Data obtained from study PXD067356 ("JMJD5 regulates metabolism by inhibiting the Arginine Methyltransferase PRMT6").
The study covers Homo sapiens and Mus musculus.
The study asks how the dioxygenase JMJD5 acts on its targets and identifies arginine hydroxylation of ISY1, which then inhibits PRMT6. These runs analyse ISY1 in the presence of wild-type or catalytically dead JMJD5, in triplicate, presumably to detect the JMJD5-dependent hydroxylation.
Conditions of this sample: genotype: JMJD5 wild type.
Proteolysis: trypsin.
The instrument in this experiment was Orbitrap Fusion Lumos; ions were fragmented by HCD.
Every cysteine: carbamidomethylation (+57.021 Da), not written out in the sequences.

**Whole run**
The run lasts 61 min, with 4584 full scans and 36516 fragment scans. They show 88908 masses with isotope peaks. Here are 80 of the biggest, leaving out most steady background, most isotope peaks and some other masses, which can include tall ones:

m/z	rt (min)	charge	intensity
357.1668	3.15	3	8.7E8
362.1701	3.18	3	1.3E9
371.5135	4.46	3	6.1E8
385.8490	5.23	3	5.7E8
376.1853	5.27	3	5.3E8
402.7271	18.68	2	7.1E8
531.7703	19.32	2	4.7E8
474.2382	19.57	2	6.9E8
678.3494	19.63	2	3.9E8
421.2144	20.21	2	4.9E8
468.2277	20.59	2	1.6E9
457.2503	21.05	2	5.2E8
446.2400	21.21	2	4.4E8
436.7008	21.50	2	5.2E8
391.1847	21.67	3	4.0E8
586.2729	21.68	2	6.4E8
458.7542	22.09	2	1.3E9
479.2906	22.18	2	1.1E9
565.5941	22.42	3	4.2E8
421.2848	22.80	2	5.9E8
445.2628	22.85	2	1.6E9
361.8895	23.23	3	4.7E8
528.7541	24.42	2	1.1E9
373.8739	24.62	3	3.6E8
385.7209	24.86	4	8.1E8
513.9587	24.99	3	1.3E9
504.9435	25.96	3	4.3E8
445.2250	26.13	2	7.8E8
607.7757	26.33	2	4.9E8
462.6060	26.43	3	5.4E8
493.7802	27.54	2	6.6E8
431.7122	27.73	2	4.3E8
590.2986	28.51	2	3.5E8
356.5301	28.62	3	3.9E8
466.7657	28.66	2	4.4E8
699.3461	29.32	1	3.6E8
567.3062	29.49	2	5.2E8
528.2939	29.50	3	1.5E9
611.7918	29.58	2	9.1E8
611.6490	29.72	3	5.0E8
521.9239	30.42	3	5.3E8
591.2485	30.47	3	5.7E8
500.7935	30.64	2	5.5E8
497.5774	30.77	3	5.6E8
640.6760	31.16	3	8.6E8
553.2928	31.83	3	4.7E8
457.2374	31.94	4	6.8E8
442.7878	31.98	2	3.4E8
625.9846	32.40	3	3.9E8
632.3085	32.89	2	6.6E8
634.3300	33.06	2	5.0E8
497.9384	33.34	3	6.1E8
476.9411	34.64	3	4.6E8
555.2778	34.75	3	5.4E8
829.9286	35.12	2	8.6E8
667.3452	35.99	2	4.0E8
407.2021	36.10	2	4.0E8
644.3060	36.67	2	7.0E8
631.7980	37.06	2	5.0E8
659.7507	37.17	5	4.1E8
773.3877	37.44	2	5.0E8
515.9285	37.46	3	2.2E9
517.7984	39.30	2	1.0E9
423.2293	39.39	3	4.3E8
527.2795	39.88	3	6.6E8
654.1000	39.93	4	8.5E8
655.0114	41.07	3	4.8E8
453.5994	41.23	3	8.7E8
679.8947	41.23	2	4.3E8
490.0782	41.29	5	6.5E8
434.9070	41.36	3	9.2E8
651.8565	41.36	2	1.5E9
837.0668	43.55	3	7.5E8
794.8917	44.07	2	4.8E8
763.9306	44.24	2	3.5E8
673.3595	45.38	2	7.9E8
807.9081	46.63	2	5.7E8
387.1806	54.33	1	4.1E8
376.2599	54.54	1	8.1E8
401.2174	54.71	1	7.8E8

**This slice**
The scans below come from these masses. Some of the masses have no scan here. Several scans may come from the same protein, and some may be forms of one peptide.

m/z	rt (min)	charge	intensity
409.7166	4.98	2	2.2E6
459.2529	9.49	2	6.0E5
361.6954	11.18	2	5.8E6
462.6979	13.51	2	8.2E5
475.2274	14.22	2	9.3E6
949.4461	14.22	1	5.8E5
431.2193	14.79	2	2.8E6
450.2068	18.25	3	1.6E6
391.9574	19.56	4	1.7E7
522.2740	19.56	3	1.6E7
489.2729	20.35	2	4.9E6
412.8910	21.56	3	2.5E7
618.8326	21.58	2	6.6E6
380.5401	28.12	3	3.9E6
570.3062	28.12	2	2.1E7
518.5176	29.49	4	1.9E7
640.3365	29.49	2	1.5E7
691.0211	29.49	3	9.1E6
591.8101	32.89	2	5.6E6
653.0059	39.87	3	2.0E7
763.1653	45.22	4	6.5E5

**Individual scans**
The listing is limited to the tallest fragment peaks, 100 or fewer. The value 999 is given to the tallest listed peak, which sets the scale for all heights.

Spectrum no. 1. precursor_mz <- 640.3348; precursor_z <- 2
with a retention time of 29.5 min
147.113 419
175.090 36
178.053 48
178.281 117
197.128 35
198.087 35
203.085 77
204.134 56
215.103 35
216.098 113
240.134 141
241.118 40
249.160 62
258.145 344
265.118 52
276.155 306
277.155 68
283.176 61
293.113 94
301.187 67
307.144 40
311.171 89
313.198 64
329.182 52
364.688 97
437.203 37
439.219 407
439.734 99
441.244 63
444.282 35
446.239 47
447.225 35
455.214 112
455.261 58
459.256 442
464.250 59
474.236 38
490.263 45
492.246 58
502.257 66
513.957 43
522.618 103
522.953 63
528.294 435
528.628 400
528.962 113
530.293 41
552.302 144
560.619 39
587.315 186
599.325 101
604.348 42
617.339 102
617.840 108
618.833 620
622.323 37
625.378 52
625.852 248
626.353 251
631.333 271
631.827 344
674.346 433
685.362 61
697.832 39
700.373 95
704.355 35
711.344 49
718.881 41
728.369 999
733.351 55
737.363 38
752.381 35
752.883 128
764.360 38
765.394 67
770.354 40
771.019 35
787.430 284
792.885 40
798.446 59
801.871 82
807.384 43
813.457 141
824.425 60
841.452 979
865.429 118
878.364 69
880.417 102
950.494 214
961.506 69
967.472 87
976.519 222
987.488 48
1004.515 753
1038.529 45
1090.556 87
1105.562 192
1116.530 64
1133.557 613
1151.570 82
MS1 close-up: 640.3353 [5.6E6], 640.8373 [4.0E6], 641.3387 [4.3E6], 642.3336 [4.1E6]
Proposed peptide: [Carbamyl]-LRTANEIYEK (fair, 70%)
Source protein: ORC ubiquitin ligase 1 (OBI1, Q5W0B1), if the peptide is right
Annotation:
147.113: y1
276.155: y2
439.219: y3
552.302: y4
967.472: y8
313.198: b2
599.325: b5
728.369: b6
364.688: b6++
841.452: b7
1004.515: b8
1133.557: b9
258.145: y2-H2O
1105.562: y9-H2O
711.344: b6-NH3
824.425: b7-NH3
987.488: b8-NH3
1116.530: b9-NH3
700.373: a6
813.457: a7
976.519: a8
631.333: parent-H2O++
631.827: parent-NH3++
249.160: int(IY-CO)
265.118: int(YE-CO)
277.155: int(IY)
293.113: int(YE)

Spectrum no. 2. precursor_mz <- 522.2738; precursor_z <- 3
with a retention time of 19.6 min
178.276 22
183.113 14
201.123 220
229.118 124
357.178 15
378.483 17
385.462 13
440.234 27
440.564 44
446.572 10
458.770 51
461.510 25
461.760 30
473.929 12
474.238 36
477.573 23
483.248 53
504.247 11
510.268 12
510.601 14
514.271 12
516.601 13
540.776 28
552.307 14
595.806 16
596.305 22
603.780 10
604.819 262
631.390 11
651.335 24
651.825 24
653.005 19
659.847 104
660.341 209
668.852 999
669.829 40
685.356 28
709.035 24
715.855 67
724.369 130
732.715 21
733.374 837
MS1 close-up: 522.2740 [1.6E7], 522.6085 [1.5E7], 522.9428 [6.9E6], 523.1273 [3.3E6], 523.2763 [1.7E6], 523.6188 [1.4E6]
Proposed peptide: VEQYERETNRLK (good, 90%)
Source protein: ORC ubiquitin ligase 1 (OBI1, Q5W0B1)
Annotation:
631.390: y5
458.770: y7++
604.819: y9++
668.852: y10++
733.374: y11++
229.118: b2
357.178: b3
596.305: y9-NH3++
659.847: y10-H2O++
660.341: y10-NH3++
724.369: y11-H2O++
201.123: a2
516.601: parent-NH3+++

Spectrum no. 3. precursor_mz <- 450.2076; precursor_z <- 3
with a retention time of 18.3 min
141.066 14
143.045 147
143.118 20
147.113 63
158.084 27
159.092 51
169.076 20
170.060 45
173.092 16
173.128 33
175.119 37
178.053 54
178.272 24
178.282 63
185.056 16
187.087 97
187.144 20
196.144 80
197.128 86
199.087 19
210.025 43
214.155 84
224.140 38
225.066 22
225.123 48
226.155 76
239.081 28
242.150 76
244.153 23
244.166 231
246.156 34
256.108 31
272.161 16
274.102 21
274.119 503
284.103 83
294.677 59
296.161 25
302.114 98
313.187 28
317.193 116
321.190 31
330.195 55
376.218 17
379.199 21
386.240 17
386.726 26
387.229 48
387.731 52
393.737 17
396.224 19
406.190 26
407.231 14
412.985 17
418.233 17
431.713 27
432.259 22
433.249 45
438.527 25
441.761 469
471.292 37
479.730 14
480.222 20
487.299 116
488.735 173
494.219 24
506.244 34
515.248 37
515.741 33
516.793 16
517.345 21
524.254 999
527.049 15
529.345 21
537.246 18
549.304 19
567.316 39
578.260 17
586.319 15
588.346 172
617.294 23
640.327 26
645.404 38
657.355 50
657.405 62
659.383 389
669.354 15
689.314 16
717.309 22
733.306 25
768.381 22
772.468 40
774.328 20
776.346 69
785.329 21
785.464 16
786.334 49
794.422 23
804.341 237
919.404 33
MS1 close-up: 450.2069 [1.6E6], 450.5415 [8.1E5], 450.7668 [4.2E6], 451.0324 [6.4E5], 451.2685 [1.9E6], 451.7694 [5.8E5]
Proposed peptide: DWANQRCSSPK (firm, 98%)
Source protein: Coilin (COIL, P38432)
Annotation:
147.113: y1
244.166: y2
418.233: y4
578.260: y5
431.713: y7++
488.735: y8++
524.254: y9++
617.294: y10++
302.114: b2
226.155: y2-H2O
313.187: y3-H2O
479.730: y8-H2O++
480.222: y8-NH3++
515.248: y9-H2O++
515.741: y9-NH3++
284.103: b2-H2O
274.119: a2
159.092: W immonium

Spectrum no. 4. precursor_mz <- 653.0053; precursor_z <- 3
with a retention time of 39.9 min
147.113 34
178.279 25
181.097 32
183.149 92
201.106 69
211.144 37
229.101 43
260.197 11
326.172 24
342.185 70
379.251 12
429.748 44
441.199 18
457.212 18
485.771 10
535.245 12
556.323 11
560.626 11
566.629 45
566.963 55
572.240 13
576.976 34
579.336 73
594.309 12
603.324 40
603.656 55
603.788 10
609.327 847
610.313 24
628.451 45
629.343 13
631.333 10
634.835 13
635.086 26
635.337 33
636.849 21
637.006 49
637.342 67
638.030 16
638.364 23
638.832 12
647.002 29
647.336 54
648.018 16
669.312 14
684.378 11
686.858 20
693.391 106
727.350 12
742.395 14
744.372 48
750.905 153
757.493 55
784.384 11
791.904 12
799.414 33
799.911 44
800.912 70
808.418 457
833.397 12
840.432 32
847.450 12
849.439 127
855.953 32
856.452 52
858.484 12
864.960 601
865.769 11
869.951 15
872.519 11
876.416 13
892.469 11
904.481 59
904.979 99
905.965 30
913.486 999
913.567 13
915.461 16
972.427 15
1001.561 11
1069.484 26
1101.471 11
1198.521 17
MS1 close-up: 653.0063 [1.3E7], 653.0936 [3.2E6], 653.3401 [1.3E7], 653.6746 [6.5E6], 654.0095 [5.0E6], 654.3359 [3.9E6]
Proposed peptide: MPLDDLDREDEVRLLK (firm, 99%)
Source protein: Nuclear pore complex protein Nup107 (NUP107, P57740)
Annotation:
147.113: y1
260.197: y2
628.451: y5
757.493: y6
379.251: y6++
872.519: y7
1001.561: y8
579.336: y9++
636.849: y10++
693.391: y11++
750.905: y12++
808.418: y13++
864.960: y14++
576.976: y14+++
913.486: y15++
609.327: y15+++
229.101: b2
342.185: b3
457.212: b4
572.240: b5
742.395: y12-NH3++
799.414: y13-H2O++
799.911: y13-NH3++
855.953: y14-H2O++
856.452: y14-NH3++
904.481: y15-H2O++
904.979: y15-NH3++
201.106: a2
647.002: parent-H2O+++
647.336: parent-NH3+++
183.149: int(PL-CO)
211.144: int(PL)
326.172: int(PLD)
441.199: int(PLDD)
669.312: int(PLDDLD)

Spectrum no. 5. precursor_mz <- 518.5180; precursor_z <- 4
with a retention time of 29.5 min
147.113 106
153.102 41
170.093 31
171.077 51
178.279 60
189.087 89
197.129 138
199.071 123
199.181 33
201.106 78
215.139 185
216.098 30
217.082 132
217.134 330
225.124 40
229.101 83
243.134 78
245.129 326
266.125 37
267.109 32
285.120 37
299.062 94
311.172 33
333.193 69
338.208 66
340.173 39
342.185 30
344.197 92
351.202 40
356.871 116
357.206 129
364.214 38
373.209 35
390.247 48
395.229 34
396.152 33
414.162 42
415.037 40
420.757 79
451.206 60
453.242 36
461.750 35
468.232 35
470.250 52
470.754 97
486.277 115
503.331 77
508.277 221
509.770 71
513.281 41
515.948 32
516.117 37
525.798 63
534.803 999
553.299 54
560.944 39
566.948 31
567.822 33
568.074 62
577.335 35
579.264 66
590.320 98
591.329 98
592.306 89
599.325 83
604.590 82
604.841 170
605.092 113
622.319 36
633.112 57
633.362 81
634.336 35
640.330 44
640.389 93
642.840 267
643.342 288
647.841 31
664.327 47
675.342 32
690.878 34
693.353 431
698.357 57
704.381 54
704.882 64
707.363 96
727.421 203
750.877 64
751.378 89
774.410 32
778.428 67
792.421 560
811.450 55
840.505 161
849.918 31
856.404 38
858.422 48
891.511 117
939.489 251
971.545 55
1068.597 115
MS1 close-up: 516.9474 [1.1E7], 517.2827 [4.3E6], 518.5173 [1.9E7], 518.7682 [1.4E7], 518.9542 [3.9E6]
Proposed peptide: EIIGGTSESEPMLSHTVRK (firm, 99%)
Source protein: ORC ubiquitin ligase 1 (OBI1, Q5W0B1)
Annotation:
147.113: y1
503.331: y4
640.389: y5
727.421: y6
364.214: y6++
840.505: y7
420.757: y7++
971.545: y8
486.277: y8++
1068.597: y9
534.803: y9++
356.871: y9+++
599.325: y10++
642.840: y11++
707.363: y12++
750.877: y13++
858.422: y16++
243.134: b2
525.798: y9-H2O++
590.320: y10-H2O++
698.357: y12-H2O++
849.918: y16-NH3++
225.124: b2-H2O
338.208: b3-H2O
395.229: b4-H2O
553.299: b6-H2O
640.330: b7-H2O
856.404: b9-H2O
215.139: a2
216.098: int(GGT)
342.185: int(PML)
357.206: y9+++ iso1
643.342: y11++ iso1
751.378: y13++ iso1

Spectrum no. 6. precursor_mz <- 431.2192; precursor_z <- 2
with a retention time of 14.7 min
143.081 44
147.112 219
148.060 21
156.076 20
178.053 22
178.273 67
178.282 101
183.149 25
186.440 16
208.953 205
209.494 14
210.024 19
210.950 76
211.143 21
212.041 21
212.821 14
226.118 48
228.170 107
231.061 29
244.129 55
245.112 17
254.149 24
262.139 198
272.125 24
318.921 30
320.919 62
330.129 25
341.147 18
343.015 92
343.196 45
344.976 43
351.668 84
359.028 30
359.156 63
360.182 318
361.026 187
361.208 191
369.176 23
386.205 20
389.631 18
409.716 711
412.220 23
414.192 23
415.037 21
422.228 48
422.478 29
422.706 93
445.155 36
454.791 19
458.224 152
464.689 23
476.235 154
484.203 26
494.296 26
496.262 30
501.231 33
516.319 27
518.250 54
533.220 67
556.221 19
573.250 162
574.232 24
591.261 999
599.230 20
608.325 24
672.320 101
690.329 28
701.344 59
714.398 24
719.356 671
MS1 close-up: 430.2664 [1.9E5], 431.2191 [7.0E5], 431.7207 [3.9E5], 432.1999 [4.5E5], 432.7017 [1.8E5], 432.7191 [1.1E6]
Proposed peptide: [Carbamyl]-VKDDVDK (good, 90%)
Source protein: ORC ubiquitin ligase 1 (OBI1, Q5W0B1)
Annotation:
147.112: y1
262.139: y2
361.208: y3
476.235: y4
591.261: y5
719.356: y6
360.182: y6++
143.081: b1
386.205: b3
501.231: b4
244.129: y2-H2O
245.112: y2-NH3
343.196: y3-H2O
458.224: y4-H2O
573.250: y5-H2O
574.232: y5-NH3
701.344: y6-H2O
351.668: y6-NH3++
254.149: b2-NH3
369.176: b3-NH3
484.203: b4-NH3
422.706: parent-NH3++
231.061: int(DD)
330.129: int(DDV)
359.156: int(KDD)
445.155: int(DDVD)

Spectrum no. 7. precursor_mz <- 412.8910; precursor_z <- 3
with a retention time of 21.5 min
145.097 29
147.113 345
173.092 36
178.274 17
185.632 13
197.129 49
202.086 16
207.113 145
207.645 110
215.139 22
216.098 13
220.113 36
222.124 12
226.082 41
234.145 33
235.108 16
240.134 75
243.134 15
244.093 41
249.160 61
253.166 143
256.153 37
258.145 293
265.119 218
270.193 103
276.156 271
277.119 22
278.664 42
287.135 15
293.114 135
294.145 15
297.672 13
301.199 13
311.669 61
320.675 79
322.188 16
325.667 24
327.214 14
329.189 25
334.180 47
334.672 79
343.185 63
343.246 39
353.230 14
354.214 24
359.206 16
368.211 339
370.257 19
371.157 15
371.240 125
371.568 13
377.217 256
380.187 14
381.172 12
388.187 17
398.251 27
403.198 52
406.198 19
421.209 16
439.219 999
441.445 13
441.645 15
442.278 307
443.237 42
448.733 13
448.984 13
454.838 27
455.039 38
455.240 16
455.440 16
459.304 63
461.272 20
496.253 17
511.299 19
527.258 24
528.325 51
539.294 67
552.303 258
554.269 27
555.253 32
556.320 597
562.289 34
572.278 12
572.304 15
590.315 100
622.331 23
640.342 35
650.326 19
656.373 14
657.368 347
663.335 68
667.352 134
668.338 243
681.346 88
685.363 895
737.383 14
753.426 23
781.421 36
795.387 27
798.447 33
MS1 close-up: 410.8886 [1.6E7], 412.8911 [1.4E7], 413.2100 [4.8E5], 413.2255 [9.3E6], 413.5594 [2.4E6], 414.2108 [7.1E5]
Proposed peptide: LRTANEIYEK (firm, 99%)
Source protein: ORC ubiquitin ligase 1 (OBI1, Q5W0B1)
Annotation:
147.113: y1
276.156: y2
439.219: y3
220.113: y3++
552.303: y4
681.346: y5
795.387: y6
562.289: y9++
270.193: b2
371.240: b3
442.278: b4
556.320: b5
278.664: b5++
685.363: b6
343.185: b6++
798.447: b7
258.145: y2-H2O
421.209: y3-H2O
663.335: y5-H2O
253.166: b2-NH3
353.230: b3-H2O
354.214: b3-NH3
539.294: b5-NH3
667.352: b6-H2O
668.338: b6-NH3
334.180: b6-H2O++
334.672: b6-NH3++
781.421: b7-NH3
343.246: a3
528.325: a5
657.368: a6
145.097: int(TA-CO)
173.092: int(TA)
215.139: int(EI-CO)
216.098: int(NE-CO)
226.082: int(NE-H2O)
243.134: int(EI)
244.093: int(NE)
265.119: int(YE-CO)
287.135: int(TAN)
293.114: int(YE)
388.187: int(EIY-H2O)
406.198: int(EIY)
443.237: int(RTAN)

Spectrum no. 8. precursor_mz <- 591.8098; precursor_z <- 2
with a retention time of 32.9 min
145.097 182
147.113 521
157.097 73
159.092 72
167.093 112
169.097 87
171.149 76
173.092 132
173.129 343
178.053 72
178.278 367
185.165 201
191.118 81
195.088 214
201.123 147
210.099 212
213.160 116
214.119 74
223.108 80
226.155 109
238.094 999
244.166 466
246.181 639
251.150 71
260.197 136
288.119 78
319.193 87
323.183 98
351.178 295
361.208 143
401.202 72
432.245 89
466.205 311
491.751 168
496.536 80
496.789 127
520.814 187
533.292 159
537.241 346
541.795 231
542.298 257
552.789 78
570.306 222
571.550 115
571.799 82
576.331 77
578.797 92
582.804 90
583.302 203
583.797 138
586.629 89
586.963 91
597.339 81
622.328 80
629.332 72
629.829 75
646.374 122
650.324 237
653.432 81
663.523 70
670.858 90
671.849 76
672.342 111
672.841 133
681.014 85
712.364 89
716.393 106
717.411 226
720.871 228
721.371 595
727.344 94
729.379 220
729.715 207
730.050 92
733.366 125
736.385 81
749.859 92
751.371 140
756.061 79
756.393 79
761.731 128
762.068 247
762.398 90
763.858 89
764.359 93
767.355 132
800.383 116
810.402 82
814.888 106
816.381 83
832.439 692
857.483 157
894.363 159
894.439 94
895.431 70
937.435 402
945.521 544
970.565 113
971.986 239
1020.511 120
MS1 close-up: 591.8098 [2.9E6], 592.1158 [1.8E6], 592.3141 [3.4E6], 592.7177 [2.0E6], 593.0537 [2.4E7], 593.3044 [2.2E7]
Proposed peptide: [Carbamyl]-GHLDALTADVK (good, 90%)
Source protein: Nuclear pore complex protein Nup107 (NUP107, P57740)
Annotation:
147.113: y1
246.181: y2
361.208: y3
432.245: y4
533.292: y5
646.374: y6
717.411: y7
832.439: y8
945.521: y9
541.795: y10++
238.094: b2
351.178: b3
466.205: b4
537.241: b5
650.324: b6
751.371: b7
937.435: b9
733.366: b7-H2O
210.099: a2
323.183: a3
622.328: a6
582.804: parent-H2O++
583.302: parent-NH3++
288.119: int(TAD)
401.202: int(DALT)
542.298: y10++ iso1

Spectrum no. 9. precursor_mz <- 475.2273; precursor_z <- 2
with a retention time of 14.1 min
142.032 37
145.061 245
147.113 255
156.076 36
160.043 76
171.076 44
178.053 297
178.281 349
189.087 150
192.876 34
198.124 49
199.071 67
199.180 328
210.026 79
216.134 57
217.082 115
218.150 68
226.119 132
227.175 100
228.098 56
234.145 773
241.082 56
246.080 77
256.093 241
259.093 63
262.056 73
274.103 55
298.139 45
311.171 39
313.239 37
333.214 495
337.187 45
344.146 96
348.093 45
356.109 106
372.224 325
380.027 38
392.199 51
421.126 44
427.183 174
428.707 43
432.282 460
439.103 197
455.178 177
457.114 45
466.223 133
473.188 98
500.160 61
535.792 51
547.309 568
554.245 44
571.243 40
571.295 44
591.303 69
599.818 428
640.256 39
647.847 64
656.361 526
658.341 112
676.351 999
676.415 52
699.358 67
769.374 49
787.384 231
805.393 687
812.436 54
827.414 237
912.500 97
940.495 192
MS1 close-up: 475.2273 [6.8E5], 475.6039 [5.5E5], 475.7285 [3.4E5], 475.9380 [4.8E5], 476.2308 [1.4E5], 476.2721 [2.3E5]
Proposed peptide: GSEEDVVSK (firm, 99%)
Source protein: ORC ubiquitin ligase 1 (OBI1, Q5W0B1)
Annotation:
147.113: y1
234.145: y2
333.214: y3
432.282: y4
547.309: y5
676.351: y6
805.393: y7
145.061: b2
274.103: b3
216.134: y2-H2O
658.341: y6-H2O
787.384: y7-H2O
256.093: b3-H2O
500.160: b5-H2O
466.223: parent-H2O++
189.087: int(SE-CO)
199.071: int(SE-H2O)
217.082: int(SE)
241.082: int(EE-H2O)
259.093: int(EE)
344.146: int(EDV)
473.188: int(EEDV)

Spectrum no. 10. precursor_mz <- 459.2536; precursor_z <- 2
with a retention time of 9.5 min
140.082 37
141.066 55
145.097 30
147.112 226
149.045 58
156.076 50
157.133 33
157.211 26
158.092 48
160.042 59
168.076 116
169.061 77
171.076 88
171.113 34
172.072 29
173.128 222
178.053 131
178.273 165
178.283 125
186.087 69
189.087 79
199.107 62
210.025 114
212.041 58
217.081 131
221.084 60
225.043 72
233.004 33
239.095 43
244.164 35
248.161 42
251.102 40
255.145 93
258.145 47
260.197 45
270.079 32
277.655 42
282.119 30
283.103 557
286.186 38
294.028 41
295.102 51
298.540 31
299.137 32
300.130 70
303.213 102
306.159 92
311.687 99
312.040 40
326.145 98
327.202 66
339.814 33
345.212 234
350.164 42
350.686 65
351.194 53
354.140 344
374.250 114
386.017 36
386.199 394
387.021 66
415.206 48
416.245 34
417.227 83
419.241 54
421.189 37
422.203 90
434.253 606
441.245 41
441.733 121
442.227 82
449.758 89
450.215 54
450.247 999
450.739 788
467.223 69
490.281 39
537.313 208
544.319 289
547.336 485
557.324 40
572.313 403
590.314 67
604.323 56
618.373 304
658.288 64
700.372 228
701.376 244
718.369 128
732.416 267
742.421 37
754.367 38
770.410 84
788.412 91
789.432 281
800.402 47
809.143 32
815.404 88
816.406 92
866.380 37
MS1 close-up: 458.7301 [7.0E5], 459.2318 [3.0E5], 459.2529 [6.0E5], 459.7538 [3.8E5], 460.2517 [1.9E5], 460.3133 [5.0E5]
Proposed peptide: QGNAIMRK (firm, 99%)
Source protein: Nuclear pore complex protein Nup107 (NUP107, P57740)
Annotation:
147.112: y1
303.213: y2
434.253: y3
547.336: y4
618.373: y5
732.416: y6
789.432: y7
186.087: b2
300.130: b3
386.199: b7++
286.186: y2-NH3
416.245: y3-H2O
417.227: y3-NH3
168.076: b2-H2O
169.061: b2-NH3
282.119: b3-H2O
283.103: b3-NH3
354.140: b4-NH3
467.223: b5-NH3
754.367: b7-NH3
158.092: a2
450.247: parent-H2O++
450.739: parent-NH3++
172.072: int(GN)
Further peaks fit a co-eluting peptide: TDYYARK, 2+, precursor 458.73. Ions: b2 217.081, y3 374.250, y4 537.313, y5 700.372, y6 815.404

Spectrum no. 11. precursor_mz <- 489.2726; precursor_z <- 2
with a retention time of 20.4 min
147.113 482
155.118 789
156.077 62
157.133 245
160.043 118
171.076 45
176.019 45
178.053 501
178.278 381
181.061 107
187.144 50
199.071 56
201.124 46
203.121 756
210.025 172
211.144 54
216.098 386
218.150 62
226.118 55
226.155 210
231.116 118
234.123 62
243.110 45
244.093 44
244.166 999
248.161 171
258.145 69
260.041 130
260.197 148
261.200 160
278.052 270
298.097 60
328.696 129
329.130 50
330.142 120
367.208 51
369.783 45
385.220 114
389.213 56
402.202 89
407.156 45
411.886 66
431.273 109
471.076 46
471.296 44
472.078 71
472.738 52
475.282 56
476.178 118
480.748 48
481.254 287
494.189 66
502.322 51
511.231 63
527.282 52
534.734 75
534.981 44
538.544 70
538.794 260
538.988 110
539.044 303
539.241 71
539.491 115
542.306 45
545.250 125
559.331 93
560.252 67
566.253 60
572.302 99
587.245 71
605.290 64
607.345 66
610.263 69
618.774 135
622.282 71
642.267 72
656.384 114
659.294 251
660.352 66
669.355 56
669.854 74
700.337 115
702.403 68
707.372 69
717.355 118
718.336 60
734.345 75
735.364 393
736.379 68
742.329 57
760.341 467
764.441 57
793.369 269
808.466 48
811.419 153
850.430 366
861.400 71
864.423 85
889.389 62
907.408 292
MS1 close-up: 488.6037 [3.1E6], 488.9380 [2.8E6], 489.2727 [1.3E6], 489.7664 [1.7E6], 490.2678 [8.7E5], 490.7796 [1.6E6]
Proposed peptide: no reliable match

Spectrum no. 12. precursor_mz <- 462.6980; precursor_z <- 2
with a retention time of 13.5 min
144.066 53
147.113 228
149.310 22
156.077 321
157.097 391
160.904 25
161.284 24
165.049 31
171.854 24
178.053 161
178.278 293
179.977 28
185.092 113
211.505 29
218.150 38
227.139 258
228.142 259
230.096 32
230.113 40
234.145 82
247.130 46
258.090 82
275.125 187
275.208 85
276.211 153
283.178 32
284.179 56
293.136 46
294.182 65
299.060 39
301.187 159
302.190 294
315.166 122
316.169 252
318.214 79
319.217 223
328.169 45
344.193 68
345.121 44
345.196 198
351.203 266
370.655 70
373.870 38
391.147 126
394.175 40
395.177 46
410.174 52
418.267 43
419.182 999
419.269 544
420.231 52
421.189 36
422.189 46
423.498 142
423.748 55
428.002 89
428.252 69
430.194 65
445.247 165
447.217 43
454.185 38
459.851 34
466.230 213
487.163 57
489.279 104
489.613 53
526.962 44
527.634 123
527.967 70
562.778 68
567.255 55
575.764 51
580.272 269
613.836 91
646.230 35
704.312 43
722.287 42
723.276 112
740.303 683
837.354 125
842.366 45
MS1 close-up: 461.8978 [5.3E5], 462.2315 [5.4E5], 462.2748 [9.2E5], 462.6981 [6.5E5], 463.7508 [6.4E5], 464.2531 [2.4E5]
Proposed peptide: SPCNN[Deamidated]GFK (firm, 99%)
Source protein: ORC ubiquitin ligase 1 (OBI1, Q5W0B1)
Annotation:
147.113: y1
294.182: y2
351.203: y3
466.230: y4
580.272: y5
740.303: y6
370.655: y6++
837.354: y7
419.182: y7++
185.092: b2
345.121: b3
723.276: y6-NH3
157.097: a2
454.185: parent-NH3++
487.163: int(PCNN[Deamidated])

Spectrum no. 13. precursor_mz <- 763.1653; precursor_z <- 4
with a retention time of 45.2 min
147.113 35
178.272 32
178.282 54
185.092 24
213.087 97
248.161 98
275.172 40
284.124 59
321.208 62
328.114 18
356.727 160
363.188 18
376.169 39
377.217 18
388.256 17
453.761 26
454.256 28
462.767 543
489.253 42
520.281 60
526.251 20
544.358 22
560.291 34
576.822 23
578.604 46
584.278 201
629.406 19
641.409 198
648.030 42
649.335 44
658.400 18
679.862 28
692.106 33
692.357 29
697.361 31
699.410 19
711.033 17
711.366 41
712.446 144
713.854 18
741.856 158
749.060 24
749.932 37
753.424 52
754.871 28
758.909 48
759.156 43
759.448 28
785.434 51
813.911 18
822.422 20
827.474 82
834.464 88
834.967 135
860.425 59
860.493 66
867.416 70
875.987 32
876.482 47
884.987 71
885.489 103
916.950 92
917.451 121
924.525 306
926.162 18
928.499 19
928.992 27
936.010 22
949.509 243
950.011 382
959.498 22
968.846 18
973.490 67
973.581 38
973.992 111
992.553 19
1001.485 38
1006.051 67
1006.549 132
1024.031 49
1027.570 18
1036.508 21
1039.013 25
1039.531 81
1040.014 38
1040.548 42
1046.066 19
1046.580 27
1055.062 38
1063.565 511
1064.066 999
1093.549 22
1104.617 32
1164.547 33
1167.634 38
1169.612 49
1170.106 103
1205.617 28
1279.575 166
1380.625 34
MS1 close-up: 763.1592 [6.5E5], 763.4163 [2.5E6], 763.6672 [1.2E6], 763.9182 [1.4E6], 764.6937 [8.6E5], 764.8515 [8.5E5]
Proposed peptide: [Gln->pyro-Glu]-QRQLTSYVGSVRPLVTELDPDAPIRQK (firm, 99%)
Source protein: Nuclear pore complex protein Nup107 (NUP107, P57740)
Annotation:
147.113: y1
275.172: y2
544.358: y4
641.409: y5
321.208: y5++
712.446: y6
356.727: y6++
827.474: y7
924.525: y8
462.767: y8++
520.281: y9++
576.822: y10++
885.489: y24+++
697.361: b6
860.425: b7
959.498: b8
679.862: b12++
834.464: b15++
884.987: b16++
949.509: b17++
1006.051: b18++
1063.565: b19++
1169.612: b21++
453.761: y8-H2O++
454.256: y8-NH3++
875.987: b16-H2O++
876.482: b16-NH3++
758.909: parent-NH3++++
185.092: int(DP-CO)
213.087: int(DP)
284.124: int(PDA)
328.114: int(DPD)
759.156: parent-NH3++++ iso1
834.967: b15++ iso1
950.011: b17++ iso1
1006.549: b18++ iso1
1064.066: b19++ iso1
1170.106: b21++ iso1

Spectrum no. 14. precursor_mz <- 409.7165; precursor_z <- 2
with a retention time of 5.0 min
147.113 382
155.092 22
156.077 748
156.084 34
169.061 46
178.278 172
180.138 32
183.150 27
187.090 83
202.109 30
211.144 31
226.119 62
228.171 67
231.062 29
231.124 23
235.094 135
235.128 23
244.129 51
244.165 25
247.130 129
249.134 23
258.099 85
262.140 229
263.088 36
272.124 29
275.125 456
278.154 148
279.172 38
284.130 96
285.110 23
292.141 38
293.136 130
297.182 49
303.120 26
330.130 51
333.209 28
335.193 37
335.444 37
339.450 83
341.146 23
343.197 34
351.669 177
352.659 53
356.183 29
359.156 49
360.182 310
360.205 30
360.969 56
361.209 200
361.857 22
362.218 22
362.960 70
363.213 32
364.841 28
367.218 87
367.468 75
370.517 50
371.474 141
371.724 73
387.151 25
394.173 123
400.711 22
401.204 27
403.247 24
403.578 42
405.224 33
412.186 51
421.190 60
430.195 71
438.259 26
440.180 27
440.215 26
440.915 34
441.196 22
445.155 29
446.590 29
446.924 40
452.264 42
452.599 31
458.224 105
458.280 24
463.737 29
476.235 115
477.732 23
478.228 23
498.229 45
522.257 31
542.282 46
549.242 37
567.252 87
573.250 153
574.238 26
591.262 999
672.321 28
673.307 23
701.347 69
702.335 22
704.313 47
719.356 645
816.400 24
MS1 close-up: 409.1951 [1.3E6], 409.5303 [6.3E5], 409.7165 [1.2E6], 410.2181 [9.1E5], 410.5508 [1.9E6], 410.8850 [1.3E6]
Compared with scan 6, this peptide measures about 43.01 Da lighter. The peaks in common include that scan's y1, y2, y3, y4, y5, y6 and y6++. Moved by the same mass: that scan's b3 to 343.197, b4 to 458.224.
Proposed peptide: VKDDVDK (firm, 99%)
Source protein: ORC ubiquitin ligase 1 (OBI1, Q5W0B1)
Annotation:
147.113: y1
262.140: y2
361.209: y3
476.235: y4
591.262: y5
719.356: y6
360.182: y6++
228.171: b2
343.197: b3
458.224: b4
672.321: b6
244.129: y2-H2O
573.250: y5-H2O
574.238: y5-NH3
701.347: y6-H2O
702.335: y6-NH3
351.669: y6-NH3++
211.144: b2-NH3
440.215: b4-H2O
441.196: b4-NH3
400.711: parent-H2O++
401.204: parent-NH3++
231.062: int(DD)
330.130: int(DDV)
359.156: int(KDD)
445.155: int(DDVD)

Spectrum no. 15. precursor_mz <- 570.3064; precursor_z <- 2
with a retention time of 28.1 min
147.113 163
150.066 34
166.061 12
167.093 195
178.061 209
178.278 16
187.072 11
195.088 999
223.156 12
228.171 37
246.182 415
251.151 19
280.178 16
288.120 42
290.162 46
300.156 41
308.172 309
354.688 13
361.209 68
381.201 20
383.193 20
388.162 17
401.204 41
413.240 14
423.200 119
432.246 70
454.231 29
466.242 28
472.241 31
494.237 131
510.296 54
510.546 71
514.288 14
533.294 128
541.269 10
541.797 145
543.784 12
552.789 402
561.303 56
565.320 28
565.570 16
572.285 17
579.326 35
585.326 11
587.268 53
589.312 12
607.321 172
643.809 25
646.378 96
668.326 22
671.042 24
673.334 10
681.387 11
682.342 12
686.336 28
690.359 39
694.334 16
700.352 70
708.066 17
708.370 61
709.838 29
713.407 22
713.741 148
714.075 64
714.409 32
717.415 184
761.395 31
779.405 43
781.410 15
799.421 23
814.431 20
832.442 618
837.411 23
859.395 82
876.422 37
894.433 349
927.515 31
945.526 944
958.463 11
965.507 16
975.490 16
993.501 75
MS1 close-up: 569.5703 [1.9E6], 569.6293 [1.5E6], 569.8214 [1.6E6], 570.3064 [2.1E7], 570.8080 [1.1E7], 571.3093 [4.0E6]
Relative to scan 8, the neutral mass is about 43.01 Da lighter. Shared peaks include scan 8's y3, y4, y5, y6, y7, y8, y9 and y10++. Moved by the same mass: scan 8's b2 to 195.088, b3 to 308.172, b4 to 423.200, b5 to 494.237, b6 to 607.321.
Proposed peptide: GHLDALTADVK (firm, 99%)
Source protein: Nuclear pore complex protein Nup107 (NUP107, P57740)
Annotation:
147.113: y1
246.182: y2
361.209: y3
432.246: y4
533.294: y5
646.378: y6
717.415: y7
832.442: y8
945.526: y9
541.797: y10++
195.088: b2
308.172: b3
423.200: b4
494.237: b5
607.321: b6
708.370: b7
354.688: b7++
779.405: b8
894.433: b9
993.501: b10
228.171: y2-H2O
814.431: y8-H2O
927.515: y9-H2O
290.162: b3-H2O
589.312: b6-H2O
690.359: b7-H2O
761.395: b8-H2O
381.201: b8-H2O++
876.422: b9-H2O
975.490: b10-H2O
167.093: a2
280.178: a3
466.242: a5
579.326: a6
965.507: a10
561.303: parent-H2O++
187.072: int(DA)
223.156: int(HL-CO)
251.151: int(HL)
288.120: int(TAD)
300.156: int(LDA)
401.204: int(DALT)
413.240: int(LDAL)

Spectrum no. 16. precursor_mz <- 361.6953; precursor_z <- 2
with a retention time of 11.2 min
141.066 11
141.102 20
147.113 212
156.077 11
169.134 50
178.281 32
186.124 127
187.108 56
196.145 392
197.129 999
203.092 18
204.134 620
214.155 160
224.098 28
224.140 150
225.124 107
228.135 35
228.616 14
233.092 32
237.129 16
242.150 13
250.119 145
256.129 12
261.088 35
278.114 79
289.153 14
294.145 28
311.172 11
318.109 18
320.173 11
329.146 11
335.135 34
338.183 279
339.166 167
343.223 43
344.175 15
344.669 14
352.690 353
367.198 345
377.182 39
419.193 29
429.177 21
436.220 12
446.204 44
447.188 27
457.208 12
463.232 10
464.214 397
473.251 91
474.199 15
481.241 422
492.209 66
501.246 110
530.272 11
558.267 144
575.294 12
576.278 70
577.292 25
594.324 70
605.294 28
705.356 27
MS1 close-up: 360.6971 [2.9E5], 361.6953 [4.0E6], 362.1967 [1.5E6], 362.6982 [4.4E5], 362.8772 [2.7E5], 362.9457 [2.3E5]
Proposed peptide: unidentified

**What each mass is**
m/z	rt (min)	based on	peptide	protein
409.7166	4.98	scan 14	VKDDVDK	OBI1
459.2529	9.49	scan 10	QGNAIMRK	NUP107
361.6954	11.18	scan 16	unknown	-
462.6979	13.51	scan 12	SPCNN[Deamidated]GFK	OBI1
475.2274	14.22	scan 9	GSEEDVVSK	OBI1
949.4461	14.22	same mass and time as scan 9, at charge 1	GSEEDVVSK	OBI1
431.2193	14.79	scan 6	[Carbamyl]-VKDDVDK	OBI1
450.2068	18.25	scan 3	DWANQRCSSPK	COIL
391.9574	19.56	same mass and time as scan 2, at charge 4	VEQYERETNRLK	OBI1
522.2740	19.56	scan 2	VEQYERETNRLK	OBI1
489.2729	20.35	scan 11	unknown	-
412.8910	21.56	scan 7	LRTANEIYEK	OBI1
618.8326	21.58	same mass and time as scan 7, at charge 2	LRTANEIYEK	OBI1
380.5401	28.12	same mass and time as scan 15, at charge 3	GHLDALTADVK	NUP107
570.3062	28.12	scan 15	GHLDALTADVK	NUP107
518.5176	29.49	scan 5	EIIGGTSESEPMLSHTVRK	OBI1
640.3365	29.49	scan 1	[Carbamyl]-LRTANEIYEK (uncertain)	OBI1, if the peptide is right
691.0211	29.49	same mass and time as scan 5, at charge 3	EIIGGTSESEPMLSHTVRK	OBI1
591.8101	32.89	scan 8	[Carbamyl]-GHLDALTADVK	NUP107
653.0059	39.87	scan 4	MPLDDLDREDEVRLLK	NUP107
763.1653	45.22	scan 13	[Gln->pyro-Glu]-QRQLTSYVGSVRPLVTELDPDAPIRQK	NUP107

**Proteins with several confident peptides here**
- Scans 2, 5, 6, 7, 9, 12 and 14: 6 peptides of ORC ubiquitin ligase 1 (OBI1, Q5W0B1). These scans cover residues 67-85, 164-180, 226-237, 284-292 and 553-560 of its 726 residues. Scan 1 may belong here too.
- Scans 4, 8, 10, 13 and 15: 4 peptides of Nuclear pore complex protein Nup107 (NUP107, P57740). These scans cover residues 306-348, 691-698 and 804-814 of its 925 residues.